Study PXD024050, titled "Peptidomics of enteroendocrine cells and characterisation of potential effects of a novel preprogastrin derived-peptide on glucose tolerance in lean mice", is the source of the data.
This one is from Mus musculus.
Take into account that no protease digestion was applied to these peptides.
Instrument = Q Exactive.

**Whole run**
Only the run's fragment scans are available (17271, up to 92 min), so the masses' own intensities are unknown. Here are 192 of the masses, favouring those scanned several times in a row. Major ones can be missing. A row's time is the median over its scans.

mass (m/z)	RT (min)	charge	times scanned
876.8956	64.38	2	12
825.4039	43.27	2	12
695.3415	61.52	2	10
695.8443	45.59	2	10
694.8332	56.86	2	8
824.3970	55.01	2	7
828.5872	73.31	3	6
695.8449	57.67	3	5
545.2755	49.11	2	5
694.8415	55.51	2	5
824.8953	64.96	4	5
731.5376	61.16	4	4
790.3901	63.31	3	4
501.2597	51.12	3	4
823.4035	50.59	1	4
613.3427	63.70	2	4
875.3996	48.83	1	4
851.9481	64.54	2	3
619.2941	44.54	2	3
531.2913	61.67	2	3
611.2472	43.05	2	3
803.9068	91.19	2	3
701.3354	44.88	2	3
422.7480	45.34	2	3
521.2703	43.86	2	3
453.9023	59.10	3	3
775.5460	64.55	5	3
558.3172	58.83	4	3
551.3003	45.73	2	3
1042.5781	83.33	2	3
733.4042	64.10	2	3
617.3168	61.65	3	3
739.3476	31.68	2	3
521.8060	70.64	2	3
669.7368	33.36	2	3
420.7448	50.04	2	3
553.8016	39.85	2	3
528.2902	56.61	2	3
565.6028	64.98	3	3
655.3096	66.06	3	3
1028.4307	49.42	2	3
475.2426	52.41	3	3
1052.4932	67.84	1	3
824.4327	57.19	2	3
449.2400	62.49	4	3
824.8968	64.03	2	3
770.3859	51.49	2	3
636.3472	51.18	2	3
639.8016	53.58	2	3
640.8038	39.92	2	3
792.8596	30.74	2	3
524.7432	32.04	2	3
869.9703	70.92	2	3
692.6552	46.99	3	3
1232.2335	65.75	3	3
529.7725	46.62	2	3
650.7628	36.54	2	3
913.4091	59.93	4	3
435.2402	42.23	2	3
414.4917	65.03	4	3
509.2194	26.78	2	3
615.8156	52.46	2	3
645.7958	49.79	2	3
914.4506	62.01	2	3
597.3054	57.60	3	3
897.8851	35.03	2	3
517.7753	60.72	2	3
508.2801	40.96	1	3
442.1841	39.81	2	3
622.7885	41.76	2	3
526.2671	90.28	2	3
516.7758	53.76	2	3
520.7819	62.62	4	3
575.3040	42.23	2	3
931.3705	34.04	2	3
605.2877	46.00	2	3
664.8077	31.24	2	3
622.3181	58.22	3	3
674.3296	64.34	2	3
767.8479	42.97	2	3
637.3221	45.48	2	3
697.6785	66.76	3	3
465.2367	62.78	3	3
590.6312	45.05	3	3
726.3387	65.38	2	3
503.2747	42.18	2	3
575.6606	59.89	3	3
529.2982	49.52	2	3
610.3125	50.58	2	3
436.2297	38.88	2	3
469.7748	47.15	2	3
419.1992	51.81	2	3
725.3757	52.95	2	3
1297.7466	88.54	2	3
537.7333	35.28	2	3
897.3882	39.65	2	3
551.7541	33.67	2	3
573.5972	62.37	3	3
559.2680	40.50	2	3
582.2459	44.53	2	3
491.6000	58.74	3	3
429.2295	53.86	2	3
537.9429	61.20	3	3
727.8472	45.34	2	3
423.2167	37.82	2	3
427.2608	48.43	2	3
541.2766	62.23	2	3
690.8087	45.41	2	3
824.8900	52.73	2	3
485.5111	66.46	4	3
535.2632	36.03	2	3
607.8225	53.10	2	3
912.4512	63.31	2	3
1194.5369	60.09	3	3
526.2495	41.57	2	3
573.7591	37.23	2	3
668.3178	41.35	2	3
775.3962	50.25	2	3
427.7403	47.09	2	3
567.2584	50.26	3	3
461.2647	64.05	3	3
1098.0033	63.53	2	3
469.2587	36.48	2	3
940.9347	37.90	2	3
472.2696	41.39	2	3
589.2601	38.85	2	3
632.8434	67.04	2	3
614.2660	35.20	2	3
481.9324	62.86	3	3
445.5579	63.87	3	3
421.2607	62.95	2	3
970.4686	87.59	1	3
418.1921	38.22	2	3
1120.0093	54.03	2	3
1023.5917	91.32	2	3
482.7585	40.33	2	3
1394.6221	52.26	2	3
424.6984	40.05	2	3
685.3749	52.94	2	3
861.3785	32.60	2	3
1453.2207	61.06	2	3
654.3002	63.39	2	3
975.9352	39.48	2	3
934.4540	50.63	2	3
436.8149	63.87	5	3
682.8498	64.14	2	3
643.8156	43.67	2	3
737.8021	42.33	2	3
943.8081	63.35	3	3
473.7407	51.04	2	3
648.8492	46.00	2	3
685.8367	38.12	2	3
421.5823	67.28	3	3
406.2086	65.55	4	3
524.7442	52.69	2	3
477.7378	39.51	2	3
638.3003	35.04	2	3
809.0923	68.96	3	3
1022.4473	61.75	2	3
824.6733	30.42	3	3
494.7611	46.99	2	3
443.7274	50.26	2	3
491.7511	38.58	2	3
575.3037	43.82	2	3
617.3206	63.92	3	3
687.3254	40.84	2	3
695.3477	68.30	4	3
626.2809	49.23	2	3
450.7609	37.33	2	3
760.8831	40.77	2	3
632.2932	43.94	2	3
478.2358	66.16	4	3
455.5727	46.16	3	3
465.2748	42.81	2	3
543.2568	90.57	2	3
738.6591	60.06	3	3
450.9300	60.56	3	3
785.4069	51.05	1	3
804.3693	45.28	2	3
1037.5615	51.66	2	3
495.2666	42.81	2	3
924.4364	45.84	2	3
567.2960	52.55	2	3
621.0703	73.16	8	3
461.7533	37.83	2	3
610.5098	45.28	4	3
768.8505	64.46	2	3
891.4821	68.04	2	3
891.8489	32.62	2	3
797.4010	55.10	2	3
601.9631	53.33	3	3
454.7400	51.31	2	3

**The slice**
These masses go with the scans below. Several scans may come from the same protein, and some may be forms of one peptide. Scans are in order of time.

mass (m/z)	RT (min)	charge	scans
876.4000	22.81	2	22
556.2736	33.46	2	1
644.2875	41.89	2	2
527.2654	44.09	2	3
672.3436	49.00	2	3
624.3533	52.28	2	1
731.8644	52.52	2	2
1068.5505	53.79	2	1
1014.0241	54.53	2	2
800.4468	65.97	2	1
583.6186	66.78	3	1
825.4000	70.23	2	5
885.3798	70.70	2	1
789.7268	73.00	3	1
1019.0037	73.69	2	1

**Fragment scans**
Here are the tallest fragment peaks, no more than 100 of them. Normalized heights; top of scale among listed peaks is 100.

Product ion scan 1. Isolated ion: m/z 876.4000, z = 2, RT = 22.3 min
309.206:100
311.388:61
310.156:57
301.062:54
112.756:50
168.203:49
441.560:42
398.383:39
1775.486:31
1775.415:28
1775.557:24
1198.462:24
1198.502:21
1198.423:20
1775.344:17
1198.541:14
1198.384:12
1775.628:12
Putative IDs: unassigned

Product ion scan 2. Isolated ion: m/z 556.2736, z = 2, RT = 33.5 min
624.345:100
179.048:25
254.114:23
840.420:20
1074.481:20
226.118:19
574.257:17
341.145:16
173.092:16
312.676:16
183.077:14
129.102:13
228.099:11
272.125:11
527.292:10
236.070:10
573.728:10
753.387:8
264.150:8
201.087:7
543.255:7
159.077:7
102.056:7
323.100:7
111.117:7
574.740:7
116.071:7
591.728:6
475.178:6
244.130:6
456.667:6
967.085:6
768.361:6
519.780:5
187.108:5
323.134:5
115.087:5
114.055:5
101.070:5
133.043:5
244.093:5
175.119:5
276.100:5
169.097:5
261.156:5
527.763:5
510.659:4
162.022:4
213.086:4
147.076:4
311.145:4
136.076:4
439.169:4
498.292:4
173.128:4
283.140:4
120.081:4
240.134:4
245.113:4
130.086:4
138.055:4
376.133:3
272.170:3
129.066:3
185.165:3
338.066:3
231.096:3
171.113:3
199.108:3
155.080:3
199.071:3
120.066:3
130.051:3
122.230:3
Putative IDs: not identified

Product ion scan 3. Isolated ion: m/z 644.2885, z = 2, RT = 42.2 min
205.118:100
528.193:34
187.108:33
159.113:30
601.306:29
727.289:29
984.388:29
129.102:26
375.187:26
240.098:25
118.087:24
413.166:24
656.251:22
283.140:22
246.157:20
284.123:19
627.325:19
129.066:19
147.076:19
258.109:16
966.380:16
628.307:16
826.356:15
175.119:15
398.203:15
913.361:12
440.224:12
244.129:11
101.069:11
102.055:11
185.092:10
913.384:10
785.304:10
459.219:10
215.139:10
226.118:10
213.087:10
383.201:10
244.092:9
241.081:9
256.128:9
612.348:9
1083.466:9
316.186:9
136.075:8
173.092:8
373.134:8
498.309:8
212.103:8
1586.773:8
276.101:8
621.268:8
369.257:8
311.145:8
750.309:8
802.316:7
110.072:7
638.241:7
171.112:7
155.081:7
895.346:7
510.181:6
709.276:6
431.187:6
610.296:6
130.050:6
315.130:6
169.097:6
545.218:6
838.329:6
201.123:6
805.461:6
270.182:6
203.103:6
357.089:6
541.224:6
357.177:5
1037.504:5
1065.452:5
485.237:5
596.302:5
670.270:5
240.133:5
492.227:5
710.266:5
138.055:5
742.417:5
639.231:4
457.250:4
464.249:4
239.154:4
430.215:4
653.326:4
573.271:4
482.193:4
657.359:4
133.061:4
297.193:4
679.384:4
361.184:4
Putative IDs: {"EQPGEEDQAVSV": "confident"}
Peak annotations:
* 205.118 = y2
* 528.193 = int PGEED
* 187.108 = y2-18
* 984.388 = b9
* 240.098 = b2-18
* 118.087 = y1
* 413.166 = int PGEE
* 656.251 = int PGEEDQ
* 283.140 = int QPG
* 284.123 = int PGE
* 258.109 = b2
* 966.380 = b9-18
* 913.361 = b8
* 102.055 = a1
* 785.304 = b7
* 241.081 = b2-17
* 1083.466 = b10
* 373.134 = int EDQ
* 895.346 = b8-18
* 315.130 = int DQA
* 541.224 = b5
* 1065.452 = b10-18
* 670.270 = b6

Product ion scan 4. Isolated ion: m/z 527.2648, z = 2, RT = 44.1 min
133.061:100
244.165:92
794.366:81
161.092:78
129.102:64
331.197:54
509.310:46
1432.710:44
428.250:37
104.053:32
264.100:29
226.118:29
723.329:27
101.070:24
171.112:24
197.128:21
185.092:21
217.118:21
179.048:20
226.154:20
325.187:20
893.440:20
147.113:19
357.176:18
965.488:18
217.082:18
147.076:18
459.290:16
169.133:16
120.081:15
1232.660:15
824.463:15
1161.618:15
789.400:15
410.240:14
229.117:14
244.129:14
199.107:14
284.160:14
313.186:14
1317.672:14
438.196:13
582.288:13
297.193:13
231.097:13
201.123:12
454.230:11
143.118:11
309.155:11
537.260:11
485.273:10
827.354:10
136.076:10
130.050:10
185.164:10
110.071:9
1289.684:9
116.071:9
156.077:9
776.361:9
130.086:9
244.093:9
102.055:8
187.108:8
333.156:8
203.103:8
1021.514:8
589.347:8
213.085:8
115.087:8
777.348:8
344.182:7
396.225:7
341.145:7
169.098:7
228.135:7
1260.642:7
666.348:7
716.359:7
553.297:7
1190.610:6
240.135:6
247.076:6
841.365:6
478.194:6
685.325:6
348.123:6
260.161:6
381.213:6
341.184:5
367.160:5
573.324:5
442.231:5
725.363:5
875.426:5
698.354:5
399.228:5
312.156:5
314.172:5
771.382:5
Putative IDs: not identified

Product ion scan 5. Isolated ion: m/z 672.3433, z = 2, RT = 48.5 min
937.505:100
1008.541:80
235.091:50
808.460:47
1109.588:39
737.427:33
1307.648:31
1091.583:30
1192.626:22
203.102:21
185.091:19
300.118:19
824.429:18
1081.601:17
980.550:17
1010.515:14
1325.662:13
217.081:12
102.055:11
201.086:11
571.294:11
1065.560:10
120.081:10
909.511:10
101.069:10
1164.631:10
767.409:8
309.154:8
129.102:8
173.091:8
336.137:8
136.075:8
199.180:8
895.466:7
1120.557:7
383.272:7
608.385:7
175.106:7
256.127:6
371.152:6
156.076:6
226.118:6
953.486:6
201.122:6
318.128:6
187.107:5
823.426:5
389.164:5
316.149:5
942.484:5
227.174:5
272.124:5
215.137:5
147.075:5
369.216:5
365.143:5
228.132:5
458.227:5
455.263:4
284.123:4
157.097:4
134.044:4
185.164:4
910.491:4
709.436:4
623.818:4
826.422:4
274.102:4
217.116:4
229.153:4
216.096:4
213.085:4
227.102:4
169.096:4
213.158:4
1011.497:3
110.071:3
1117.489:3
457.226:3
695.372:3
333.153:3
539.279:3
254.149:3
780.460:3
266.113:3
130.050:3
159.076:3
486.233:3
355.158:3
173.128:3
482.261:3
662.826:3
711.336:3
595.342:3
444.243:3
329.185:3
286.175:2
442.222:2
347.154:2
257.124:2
Putative IDs: {"LIRGPAEAEATTD": "confident"}
Peak annotations:
* 937.505 = b9
* 1008.541 = b10
* 235.091 = y2
* 808.460 = b8
* 1109.588 = b11
* 737.427 = b7
* 1091.583 = b11-18
* 1192.626 = b12-18
* 203.102 = int TT
* 185.091 = int TT-18
* 1081.601 = a11
* 980.550 = a10
* 217.081 = y2-18
* 102.055 = imm(E)
* 201.086 = int AE
* 909.511 = a9
* 173.091 = int AT
* 336.137 = y3
* 199.180 = a2
* 383.272 = b3
* 608.385 = b6
* 175.106 = int TT-28
* 226.118 = int GPA
* 318.128 = y3-18
* 389.164 = y4-18
* 227.174 = b2
* 272.124 = int AEA
* 369.216 = b7^2
* 134.044 = y1
* 709.436 = a7
* 169.096 = int PA
* 355.158 = int GPAE

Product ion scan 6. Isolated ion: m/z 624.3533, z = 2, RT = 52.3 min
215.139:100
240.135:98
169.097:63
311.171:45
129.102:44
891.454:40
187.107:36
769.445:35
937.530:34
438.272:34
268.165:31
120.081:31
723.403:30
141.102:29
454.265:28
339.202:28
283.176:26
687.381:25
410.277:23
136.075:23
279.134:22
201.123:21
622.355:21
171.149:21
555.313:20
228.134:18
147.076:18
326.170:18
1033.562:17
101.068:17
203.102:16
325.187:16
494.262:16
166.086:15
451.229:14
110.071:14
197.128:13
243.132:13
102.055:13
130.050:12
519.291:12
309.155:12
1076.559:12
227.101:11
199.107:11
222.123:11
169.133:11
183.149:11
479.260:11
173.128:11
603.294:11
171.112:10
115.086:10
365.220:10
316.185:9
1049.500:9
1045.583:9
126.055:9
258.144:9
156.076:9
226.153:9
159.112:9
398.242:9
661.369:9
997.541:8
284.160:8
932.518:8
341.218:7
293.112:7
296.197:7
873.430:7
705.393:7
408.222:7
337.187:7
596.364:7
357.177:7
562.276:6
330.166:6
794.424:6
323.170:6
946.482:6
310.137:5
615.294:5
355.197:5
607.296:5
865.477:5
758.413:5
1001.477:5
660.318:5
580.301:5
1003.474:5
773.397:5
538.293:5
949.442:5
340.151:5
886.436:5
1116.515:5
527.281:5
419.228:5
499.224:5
Putative IDs: {"APAAPAPVEKTPV": "confident"}
Peak annotations:
* 215.139 = y2
* 240.135 = b3
* 169.097 = b2
* 311.171 = b4
* 769.445 = y7
* 937.530 = y9
* 268.165 = int APV
* 141.102 = a2
* 454.265 = int PVEK
* 283.176 = a4
* 622.355 = int PAPVEK
* 555.313 = y5-18
* 326.170 = int PVE
* 1033.562 = b11
* 494.262 = int PAPVE
* 197.128 = y2-18
* 102.055 = imm(E)
* 222.123 = b3-18
* 479.260 = b6
* 365.220 = int PAPV
* 316.185 = y3
* 932.518 = b10
* 408.222 = b5
* 337.187 = int PAAP

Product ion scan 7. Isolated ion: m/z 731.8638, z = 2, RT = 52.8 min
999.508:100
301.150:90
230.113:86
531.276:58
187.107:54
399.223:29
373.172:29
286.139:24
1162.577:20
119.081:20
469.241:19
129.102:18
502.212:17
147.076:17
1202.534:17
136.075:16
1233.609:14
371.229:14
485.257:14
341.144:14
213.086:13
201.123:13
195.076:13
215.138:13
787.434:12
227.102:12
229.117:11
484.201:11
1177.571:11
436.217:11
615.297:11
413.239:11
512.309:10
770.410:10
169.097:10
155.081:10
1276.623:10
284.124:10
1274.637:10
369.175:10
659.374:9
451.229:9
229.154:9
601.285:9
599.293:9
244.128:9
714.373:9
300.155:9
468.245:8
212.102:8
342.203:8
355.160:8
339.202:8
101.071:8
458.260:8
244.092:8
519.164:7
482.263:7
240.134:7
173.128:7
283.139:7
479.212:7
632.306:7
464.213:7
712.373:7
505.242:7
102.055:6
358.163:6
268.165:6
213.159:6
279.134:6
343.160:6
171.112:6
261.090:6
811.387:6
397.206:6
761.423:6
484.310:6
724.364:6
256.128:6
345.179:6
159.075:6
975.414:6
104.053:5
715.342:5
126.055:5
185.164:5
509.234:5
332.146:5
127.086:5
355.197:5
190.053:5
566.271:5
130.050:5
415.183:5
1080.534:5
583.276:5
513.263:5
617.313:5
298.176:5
Putative IDs: {"TQAYPDQKPGTSGL": "probable"}
Peak annotations:
* 999.508 = y10
* 301.150 = b3
* 230.113 = b2
* 531.276 = y6
* 1162.577 = y11
* 469.241 = int PDQK
* 136.075 = imm(Y)
* 1233.609 = y12
* 341.144 = int PDQ
* 213.086 = b2-17
* 787.434 = y8
* 436.217 = a4
* 770.410 = y8-17
* 284.124 = b3-17
* 659.374 = y7
* 212.102 = b2-18
* 101.071 = imm(Q)
* 283.139 = b3-18
* 464.213 = b4
* 343.160 = int PGTS
* 171.112 = y2-18
* 256.128 = int PGT
* 513.263 = y6-18
* 617.313 = y12^2

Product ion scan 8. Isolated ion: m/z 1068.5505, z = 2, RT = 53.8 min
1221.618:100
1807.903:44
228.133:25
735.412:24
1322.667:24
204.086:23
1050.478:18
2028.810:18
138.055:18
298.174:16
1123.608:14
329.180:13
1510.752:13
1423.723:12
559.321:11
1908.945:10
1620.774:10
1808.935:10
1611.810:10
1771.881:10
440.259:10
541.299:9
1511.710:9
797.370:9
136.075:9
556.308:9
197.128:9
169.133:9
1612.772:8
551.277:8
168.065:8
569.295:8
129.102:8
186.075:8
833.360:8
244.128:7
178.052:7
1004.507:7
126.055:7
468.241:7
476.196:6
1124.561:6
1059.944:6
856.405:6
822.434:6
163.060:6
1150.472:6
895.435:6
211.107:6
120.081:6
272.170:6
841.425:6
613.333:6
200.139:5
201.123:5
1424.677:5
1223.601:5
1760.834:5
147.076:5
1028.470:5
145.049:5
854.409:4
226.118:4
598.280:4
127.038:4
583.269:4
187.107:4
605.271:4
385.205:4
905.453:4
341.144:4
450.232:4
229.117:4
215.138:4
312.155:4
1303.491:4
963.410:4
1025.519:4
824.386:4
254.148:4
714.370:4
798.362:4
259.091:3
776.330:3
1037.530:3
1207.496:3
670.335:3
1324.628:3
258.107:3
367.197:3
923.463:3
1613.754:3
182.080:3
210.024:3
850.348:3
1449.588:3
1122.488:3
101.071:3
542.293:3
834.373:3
Putative IDs: {"NLTPVTSTTPSTNSPPTPAPR": "confident"}
Peak annotations:
* 1221.618 = y12
* 1807.903 = y18
* 228.133 = b2
* 735.412 = y7
* 1322.667 = y13
* 298.174 = int TPV
* 329.180 = b3
* 1510.752 = y15
* 1423.723 = y14
* 1908.945 = y19
* 1611.810 = y16
* 440.259 = y4
* 541.299 = y5
* 1124.561 = y11
* 822.434 = y8
* 211.107 = b2-17
* 272.170 = y2
* 200.139 = a2
* 385.205 = int PVTS
* 312.155 = b3-17
* 1037.530 = y10
* 367.197 = int PTPA

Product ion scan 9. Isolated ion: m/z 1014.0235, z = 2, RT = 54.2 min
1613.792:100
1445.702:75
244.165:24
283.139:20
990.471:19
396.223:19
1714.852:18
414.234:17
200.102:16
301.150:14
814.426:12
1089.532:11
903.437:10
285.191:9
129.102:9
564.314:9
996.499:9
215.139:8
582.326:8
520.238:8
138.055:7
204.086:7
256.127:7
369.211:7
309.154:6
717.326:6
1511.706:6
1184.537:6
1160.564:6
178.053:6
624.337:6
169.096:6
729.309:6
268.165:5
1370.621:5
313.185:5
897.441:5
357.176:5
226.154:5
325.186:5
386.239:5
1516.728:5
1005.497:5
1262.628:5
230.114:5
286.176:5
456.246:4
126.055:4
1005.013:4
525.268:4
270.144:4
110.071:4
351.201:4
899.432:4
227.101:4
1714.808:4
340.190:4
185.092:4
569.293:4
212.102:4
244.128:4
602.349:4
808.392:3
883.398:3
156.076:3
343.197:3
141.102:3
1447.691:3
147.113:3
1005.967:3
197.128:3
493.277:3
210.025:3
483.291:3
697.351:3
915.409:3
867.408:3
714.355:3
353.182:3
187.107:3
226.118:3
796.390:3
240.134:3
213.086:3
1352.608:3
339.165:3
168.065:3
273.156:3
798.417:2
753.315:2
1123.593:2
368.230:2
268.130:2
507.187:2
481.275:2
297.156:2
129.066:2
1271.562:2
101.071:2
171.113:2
Putative IDs: {"AGALTPAPSTAVSGEDASTVPK": "probable"}
Peak annotations:
* 1613.792 = y17
* 1445.702 = y15
* 244.165 = y2
* 990.471 = y10
* 396.223 = b5-18
* 1714.852 = y18
* 414.234 = b5
* 200.102 = b3
* 1089.532 = y11
* 903.437 = y9
* 285.191 = a4
* 129.102 = y1-18
* 564.314 = b7-18
* 215.139 = int LT
* 582.326 = b7
* 256.127 = int APS
* 1160.564 = y12
* 169.096 = int PA
* 268.165 = int ALT-18
* 313.185 = b4
* 357.176 = int APST
* 226.154 = y2-18
* 386.239 = a5
* 1516.728 = y16
* 1005.497 = p-17^2
* 286.176 = int ALT
* 456.246 = int PSTAV
* 1005.013 = p-18^2
* 525.268 = int PAPSTA
* 270.144 = int TPA
* 185.092 = int PS
* 244.128 = int VSG
* 602.349 = y6
* 343.197 = int GALT
* 141.102 = int PA-28
* 147.113 = y1
* 197.128 = int VP
* 493.277 = b6-18
* 714.355 = y15-18^2
* 353.182 = int PAPS
* 187.107 = int VS
* 226.118 = int VSG-18
* 129.066 = b2
* 101.071 = a2
* 171.113 = int AV

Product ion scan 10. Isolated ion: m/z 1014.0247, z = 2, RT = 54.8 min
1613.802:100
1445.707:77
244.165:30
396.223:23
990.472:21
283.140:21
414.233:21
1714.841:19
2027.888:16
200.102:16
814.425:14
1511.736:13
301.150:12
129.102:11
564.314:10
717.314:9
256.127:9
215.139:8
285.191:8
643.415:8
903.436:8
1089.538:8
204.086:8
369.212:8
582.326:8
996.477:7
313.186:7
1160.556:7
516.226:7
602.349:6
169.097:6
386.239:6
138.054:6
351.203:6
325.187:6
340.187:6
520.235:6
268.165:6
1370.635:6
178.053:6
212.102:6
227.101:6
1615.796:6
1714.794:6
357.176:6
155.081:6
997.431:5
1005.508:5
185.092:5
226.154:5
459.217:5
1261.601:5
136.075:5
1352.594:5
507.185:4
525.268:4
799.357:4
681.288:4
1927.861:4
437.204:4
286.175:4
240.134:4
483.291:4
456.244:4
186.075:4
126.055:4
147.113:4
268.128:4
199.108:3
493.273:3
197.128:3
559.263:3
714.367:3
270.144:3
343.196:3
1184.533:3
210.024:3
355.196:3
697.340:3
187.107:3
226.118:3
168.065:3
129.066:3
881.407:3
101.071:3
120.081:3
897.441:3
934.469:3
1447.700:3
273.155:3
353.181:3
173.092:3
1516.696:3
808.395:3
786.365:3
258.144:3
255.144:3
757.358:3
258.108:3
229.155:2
The same precursor as scan 9. Recurring here: scan 9's y2, y6, y9, y10, y11, y15, y17 and y18.
Putative IDs: {"AGALTPAPSTAVSGEDASTVPK": "probable"}
Peak annotations:
* 1613.802 = y17
* 1445.707 = y15
* 244.165 = y2
* 396.223 = b5-18
* 990.472 = y10
* 414.233 = b5
* 1714.841 = y18
* 200.102 = b3
* 129.102 = y1-18
* 564.314 = b7-18
* 256.127 = int APS
* 215.139 = int LT
* 285.191 = a4
* 903.436 = y9
* 1089.538 = y11
* 582.326 = b7
* 313.186 = b4
* 602.349 = y6
* 169.097 = int PA
* 386.239 = a5
* 268.165 = int ALT-18
* 357.176 = int APST
* 155.081 = int TA-18
* 1005.508 = p-17^2
* 185.092 = int PS
* 226.154 = y2-18
* 525.268 = int PAPSTA
* 286.175 = int ALT
* 240.134 = int AVS-18
* 456.244 = int PSTAV
* 147.113 = y1
* 199.108 = int TP
* 493.273 = b6-18
* 197.128 = int VP
* 270.144 = int TPA
* 343.196 = int GALT
* 187.107 = int VS
* 129.066 = b2
* 101.071 = a2
* 353.181 = int PAPS
* 173.092 = int TA
* 258.144 = int AVS

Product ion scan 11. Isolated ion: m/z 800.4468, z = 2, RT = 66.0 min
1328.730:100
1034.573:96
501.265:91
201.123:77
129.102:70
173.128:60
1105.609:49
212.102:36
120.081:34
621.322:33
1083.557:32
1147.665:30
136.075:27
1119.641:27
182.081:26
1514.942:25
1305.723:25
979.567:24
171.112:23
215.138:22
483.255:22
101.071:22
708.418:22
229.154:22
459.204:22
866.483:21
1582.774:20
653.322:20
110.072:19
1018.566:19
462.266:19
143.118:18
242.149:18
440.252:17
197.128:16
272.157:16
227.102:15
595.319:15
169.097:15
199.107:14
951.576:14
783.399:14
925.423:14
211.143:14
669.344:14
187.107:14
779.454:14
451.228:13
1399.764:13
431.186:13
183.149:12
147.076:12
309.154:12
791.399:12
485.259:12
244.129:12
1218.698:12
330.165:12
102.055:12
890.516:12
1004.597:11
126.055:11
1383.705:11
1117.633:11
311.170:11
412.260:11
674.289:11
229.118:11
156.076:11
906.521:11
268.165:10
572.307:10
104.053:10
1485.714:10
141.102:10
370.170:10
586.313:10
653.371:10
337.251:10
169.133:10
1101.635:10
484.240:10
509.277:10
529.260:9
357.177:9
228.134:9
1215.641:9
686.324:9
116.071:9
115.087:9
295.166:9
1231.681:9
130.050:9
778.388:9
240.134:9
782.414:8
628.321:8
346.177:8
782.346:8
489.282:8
Putative IDs: {"TVAPNVQRIPTAGIY": "confident"}
Peak annotations:
* 1328.730 = y12
* 201.123 = b2
* 173.128 = a2
* 621.322 = y6
* 136.075 = imm(Y)
* 182.081 = y1
* 1305.723 = b13
* 979.567 = b9
* 483.255 = b5
* 101.071 = imm(Q)
* 708.418 = int PNVQRI
* 866.483 = b8
* 1018.566 = y9
* 242.149 = int AGI
* 440.252 = int PTAGI
* 272.157 = b3
* 951.576 = a9
* 1399.764 = y13
* 890.516 = y8
* 1117.633 = y10
* 311.170 = int PNV
* 268.165 = int VAP
* 653.371 = b13^2
* 295.166 = y2
* 1231.681 = y11

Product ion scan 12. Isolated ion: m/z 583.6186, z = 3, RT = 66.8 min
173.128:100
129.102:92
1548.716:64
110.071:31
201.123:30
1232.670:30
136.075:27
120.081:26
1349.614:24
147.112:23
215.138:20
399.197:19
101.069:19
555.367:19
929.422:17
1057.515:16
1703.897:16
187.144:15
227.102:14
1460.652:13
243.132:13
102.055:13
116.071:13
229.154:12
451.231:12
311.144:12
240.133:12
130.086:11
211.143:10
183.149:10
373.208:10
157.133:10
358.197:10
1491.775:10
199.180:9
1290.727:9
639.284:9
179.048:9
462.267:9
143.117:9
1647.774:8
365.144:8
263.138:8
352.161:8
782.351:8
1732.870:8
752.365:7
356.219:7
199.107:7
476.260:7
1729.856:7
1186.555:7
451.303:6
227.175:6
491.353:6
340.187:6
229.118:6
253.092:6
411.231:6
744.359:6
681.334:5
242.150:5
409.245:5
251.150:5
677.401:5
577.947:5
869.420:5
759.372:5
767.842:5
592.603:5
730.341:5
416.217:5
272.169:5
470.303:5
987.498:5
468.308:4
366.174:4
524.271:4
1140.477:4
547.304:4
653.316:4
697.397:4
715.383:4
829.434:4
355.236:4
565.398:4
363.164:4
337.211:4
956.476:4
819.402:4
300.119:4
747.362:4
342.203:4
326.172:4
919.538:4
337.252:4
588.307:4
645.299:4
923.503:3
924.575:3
Putative IDs: {"TVAQYEKFEEDYVK": "confident"}
Peak annotations:
* 173.128 = a2
* 129.102 = y1-18
* 1548.716 = y12
* 201.123 = b2
* 136.075 = imm(Y)
* 120.081 = imm(F)
* 1349.614 = y10
* 147.112 = y1
* 101.069 = imm(Q)
* 929.422 = y7
* 1057.515 = y8
* 1460.652 = y11-17
* 102.055 = imm(E)
* 229.154 = y2-17
* 130.086 = y1-17
* 1647.774 = y13
* 782.351 = y6
* 1186.555 = y9
* 409.245 = y3
* 577.947 = p-17^3
* 730.341 = y11-18^2
* 524.271 = y4
* 653.316 = y5
* 363.164 = int AQY

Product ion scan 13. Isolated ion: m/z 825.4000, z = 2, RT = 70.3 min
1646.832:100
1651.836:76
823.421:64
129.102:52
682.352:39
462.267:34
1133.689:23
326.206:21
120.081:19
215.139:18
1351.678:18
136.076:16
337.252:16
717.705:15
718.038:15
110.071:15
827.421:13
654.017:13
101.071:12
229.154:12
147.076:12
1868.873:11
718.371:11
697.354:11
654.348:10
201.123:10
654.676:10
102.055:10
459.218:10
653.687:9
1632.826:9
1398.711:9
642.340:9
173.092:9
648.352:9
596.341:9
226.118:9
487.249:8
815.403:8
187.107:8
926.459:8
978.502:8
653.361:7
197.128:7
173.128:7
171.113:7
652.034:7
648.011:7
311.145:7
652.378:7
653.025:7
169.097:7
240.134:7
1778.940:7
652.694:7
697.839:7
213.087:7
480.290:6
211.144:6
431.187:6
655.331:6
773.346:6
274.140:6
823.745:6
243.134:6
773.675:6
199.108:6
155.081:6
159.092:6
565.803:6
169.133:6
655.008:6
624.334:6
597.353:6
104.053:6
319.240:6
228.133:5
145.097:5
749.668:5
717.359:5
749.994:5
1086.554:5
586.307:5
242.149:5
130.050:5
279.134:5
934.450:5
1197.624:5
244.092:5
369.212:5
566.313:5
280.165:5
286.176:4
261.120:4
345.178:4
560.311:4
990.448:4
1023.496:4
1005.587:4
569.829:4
Putative IDs: no peptide assigned

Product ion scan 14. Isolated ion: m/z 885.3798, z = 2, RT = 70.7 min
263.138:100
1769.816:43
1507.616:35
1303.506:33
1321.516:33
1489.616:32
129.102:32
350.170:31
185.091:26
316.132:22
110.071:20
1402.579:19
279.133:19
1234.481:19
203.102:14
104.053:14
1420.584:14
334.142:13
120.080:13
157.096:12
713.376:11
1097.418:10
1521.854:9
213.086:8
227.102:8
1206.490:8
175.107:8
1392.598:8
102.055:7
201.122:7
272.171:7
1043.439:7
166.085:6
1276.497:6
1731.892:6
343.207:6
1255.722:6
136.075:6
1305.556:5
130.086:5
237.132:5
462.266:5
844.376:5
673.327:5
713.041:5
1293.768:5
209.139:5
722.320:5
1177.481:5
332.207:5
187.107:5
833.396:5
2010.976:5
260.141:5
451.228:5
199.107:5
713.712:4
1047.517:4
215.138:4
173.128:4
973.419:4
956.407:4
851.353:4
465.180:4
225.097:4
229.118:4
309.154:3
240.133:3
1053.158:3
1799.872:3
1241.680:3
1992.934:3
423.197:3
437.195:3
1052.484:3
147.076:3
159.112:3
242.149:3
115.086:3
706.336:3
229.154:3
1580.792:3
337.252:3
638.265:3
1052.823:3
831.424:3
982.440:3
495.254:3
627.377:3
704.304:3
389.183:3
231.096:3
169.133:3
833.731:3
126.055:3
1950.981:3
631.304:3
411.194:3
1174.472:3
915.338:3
Putative IDs: {"TTMMKEEMDHSVSPF": "confident"}
Peak annotations:
* 263.138 = y2
* 1507.616 = b13
* 1303.506 = b11-18
* 1321.516 = b11
* 1489.616 = b13-18
* 350.170 = y3
* 185.091 = b2-18
* 316.132 = b3-18
* 110.071 = imm(H)
* 1402.579 = b12-18
* 1234.481 = b10
* 203.102 = b2
* 104.053 = imm(M)
* 1420.584 = b12
* 334.142 = b3
* 120.080 = imm(F)
* 1097.418 = b9
* 1206.490 = a10
* 175.107 = a2
* 1392.598 = a12
* 102.055 = imm(E)
* 166.085 = y1
* 673.327 = y6
* 722.320 = b6
* 1177.481 = y10
* 187.107 = int SV
* 260.141 = int MK
* 851.353 = b7
* 465.180 = b4
* 225.097 = int HS
* 159.112 = int SV-28
* 704.304 = b6-18
* 389.183 = int MKE
* 411.194 = int HSVS

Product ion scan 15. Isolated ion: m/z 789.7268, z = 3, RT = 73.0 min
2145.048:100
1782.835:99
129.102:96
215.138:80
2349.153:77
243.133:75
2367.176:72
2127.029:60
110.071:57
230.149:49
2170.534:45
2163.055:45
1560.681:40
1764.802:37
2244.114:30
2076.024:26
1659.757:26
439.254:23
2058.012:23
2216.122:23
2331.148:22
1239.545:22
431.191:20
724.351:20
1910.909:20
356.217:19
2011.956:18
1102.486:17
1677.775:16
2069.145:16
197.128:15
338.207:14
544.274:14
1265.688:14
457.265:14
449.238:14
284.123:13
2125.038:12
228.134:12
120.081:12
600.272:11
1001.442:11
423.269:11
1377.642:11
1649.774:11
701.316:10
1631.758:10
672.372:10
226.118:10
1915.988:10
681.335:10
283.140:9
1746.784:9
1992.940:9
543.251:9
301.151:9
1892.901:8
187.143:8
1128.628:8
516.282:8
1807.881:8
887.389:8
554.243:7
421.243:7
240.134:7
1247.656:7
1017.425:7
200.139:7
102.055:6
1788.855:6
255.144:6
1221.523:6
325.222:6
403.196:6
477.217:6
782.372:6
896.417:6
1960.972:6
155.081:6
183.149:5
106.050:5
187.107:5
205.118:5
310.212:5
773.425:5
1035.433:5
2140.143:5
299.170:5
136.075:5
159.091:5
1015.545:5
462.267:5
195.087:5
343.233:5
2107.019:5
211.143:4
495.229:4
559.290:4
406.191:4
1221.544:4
Putative IDs: {"ELLTKPGEFIHTNWTGHGGSVS": "confident"}
Peak annotations:
* 2145.048 = b20-18
* 215.138 = a2
* 243.133 = b2
* 2367.176 = p
* 110.071 = imm(H)
* 230.149 = int TK
* 2163.055 = b20
* 1764.802 = y17-18
* 2244.114 = b21-18
* 2076.024 = b19
* 439.254 = b4-18
* 2058.012 = b19-18
* 1239.545 = y12
* 431.191 = int PGEF
* 1910.909 = y18
* 356.217 = b3
* 2011.956 = y19
* 1102.486 = y11
* 338.207 = b3-18
* 544.274 = int PGEFI
* 1265.688 = b11
* 457.265 = b4
* 284.123 = int PGE
* 2125.038 = y20
* 120.081 = imm(F)
* 600.272 = y7
* 1001.442 = y10
* 701.316 = y8
* 681.335 = int PGEFIH
* 543.251 = y6
* 301.151 = int GGSV
* 1892.901 = y18-18
* 1128.628 = b10
* 1807.881 = b16-17
* 102.055 = a1
* 325.222 = int LTK-18
* 155.081 = int PG
* 106.050 = y1
* 187.107 = y2-18
* 205.118 = y2
* 159.091 = imm(W)
* 1015.545 = b9
* 195.087 = int GH
* 343.233 = int LTK
* 2107.019 = y20-18
* 406.191 = y5
* 1221.544 = y12-18

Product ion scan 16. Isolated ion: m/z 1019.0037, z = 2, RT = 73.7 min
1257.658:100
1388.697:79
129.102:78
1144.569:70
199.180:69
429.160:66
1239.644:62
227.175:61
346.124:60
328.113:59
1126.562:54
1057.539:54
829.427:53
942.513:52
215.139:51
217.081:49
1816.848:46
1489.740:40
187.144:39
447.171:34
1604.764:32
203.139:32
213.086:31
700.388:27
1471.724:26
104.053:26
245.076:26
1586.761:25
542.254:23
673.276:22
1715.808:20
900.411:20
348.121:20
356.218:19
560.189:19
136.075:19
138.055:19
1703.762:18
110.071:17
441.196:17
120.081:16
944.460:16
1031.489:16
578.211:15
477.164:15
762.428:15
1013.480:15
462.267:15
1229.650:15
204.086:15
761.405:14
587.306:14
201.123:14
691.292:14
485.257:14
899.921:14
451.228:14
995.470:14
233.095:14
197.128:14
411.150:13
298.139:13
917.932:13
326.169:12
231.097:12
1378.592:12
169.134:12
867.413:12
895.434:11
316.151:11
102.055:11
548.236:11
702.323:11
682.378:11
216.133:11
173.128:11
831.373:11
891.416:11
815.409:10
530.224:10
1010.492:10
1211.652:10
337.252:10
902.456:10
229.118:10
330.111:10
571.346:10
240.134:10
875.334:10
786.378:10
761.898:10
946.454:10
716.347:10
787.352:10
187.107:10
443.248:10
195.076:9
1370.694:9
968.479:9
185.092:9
Putative IDs: {"LLESKEELDSLMTDETIA": "confident"}
Peak annotations:
* 1257.658 = b11
* 1388.697 = b12
* 1144.569 = b10
* 199.180 = a2
* 1239.644 = b11-18
* 227.175 = b2
* 346.124 = int TDE
* 328.113 = int TDE-18
* 1126.562 = b10-18
* 1057.539 = b9
* 829.427 = b7
* 942.513 = b8
* 215.139 = int TI
* 217.081 = int ES
* 1816.848 = b16-18
* 1489.740 = b13
* 187.144 = int TI-28
* 447.171 = int TDET
* 1604.764 = b14
* 203.139 = y2
* 213.086 = int ET-18
* 700.388 = b6
* 1471.724 = b13-18
* 104.053 = imm(M)
* 245.076 = int DE
* 1586.761 = b14-18
* 1715.808 = b15-18
* 348.121 = int MTD
* 356.218 = b3
* 477.164 = int MTDE
* 201.123 = int SL
* 233.095 = int MT
* 197.128 = int TI-18
* 298.139 = int LDS-18
* 917.932 = b16^2
* 231.097 = int ET
* 867.413 = b15^2
* 316.151 = int LDS
* 102.055 = imm(E)
* 682.378 = b6-18
* 216.133 = int SK
* 173.128 = int SL-28
* 1010.492 = p-17^2
* 229.118 = int LD
* 330.111 = int MTD-18
* 571.346 = b5
* 443.248 = b4
* 1370.694 = b12-18

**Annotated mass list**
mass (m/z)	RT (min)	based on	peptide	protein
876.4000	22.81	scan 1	not assigned	-
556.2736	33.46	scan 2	not assigned	-
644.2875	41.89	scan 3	EQPGEEDQAVSV	Defa9 (or a close relative)
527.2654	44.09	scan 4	not assigned	-
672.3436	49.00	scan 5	LIRGPAEAEATTD	Twf1
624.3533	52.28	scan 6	APAAPAPVEKTPV	H1-3
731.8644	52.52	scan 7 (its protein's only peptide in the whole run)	TQAYPDQKPGTSGL	Pgm1 (rests on one peptide)
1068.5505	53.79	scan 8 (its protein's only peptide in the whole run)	NLTPVTSTTPSTNSPPTPAPR	Dab1 (rests on one peptide)
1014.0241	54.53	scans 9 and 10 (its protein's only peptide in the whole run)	AGALTPAPSTAVSGEDASTVPK	Clptm1 (rests on one peptide)
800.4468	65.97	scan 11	TVAPNVQRIPTAGIY	Rbm47
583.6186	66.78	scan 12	TVAQYEKFEEDYVK	Sult1d1
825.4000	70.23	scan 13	not assigned	-
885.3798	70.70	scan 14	TTMMKEEMDHSVSPF	Sult1d1
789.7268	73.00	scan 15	ELLTKPGEFIHTNWTGHGGSVS	Pgd
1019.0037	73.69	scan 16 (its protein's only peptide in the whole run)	LLESKEELDSLMTDETIA	Sar1b (rests on one peptide)

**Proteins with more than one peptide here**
- Scans 12 and 14: 2 peptides of Sulfotransferase 1 family member D1 (Sult1d1, Q3UZZ6). These scans cover residues 241-255 and 269-282 of its 295 residues.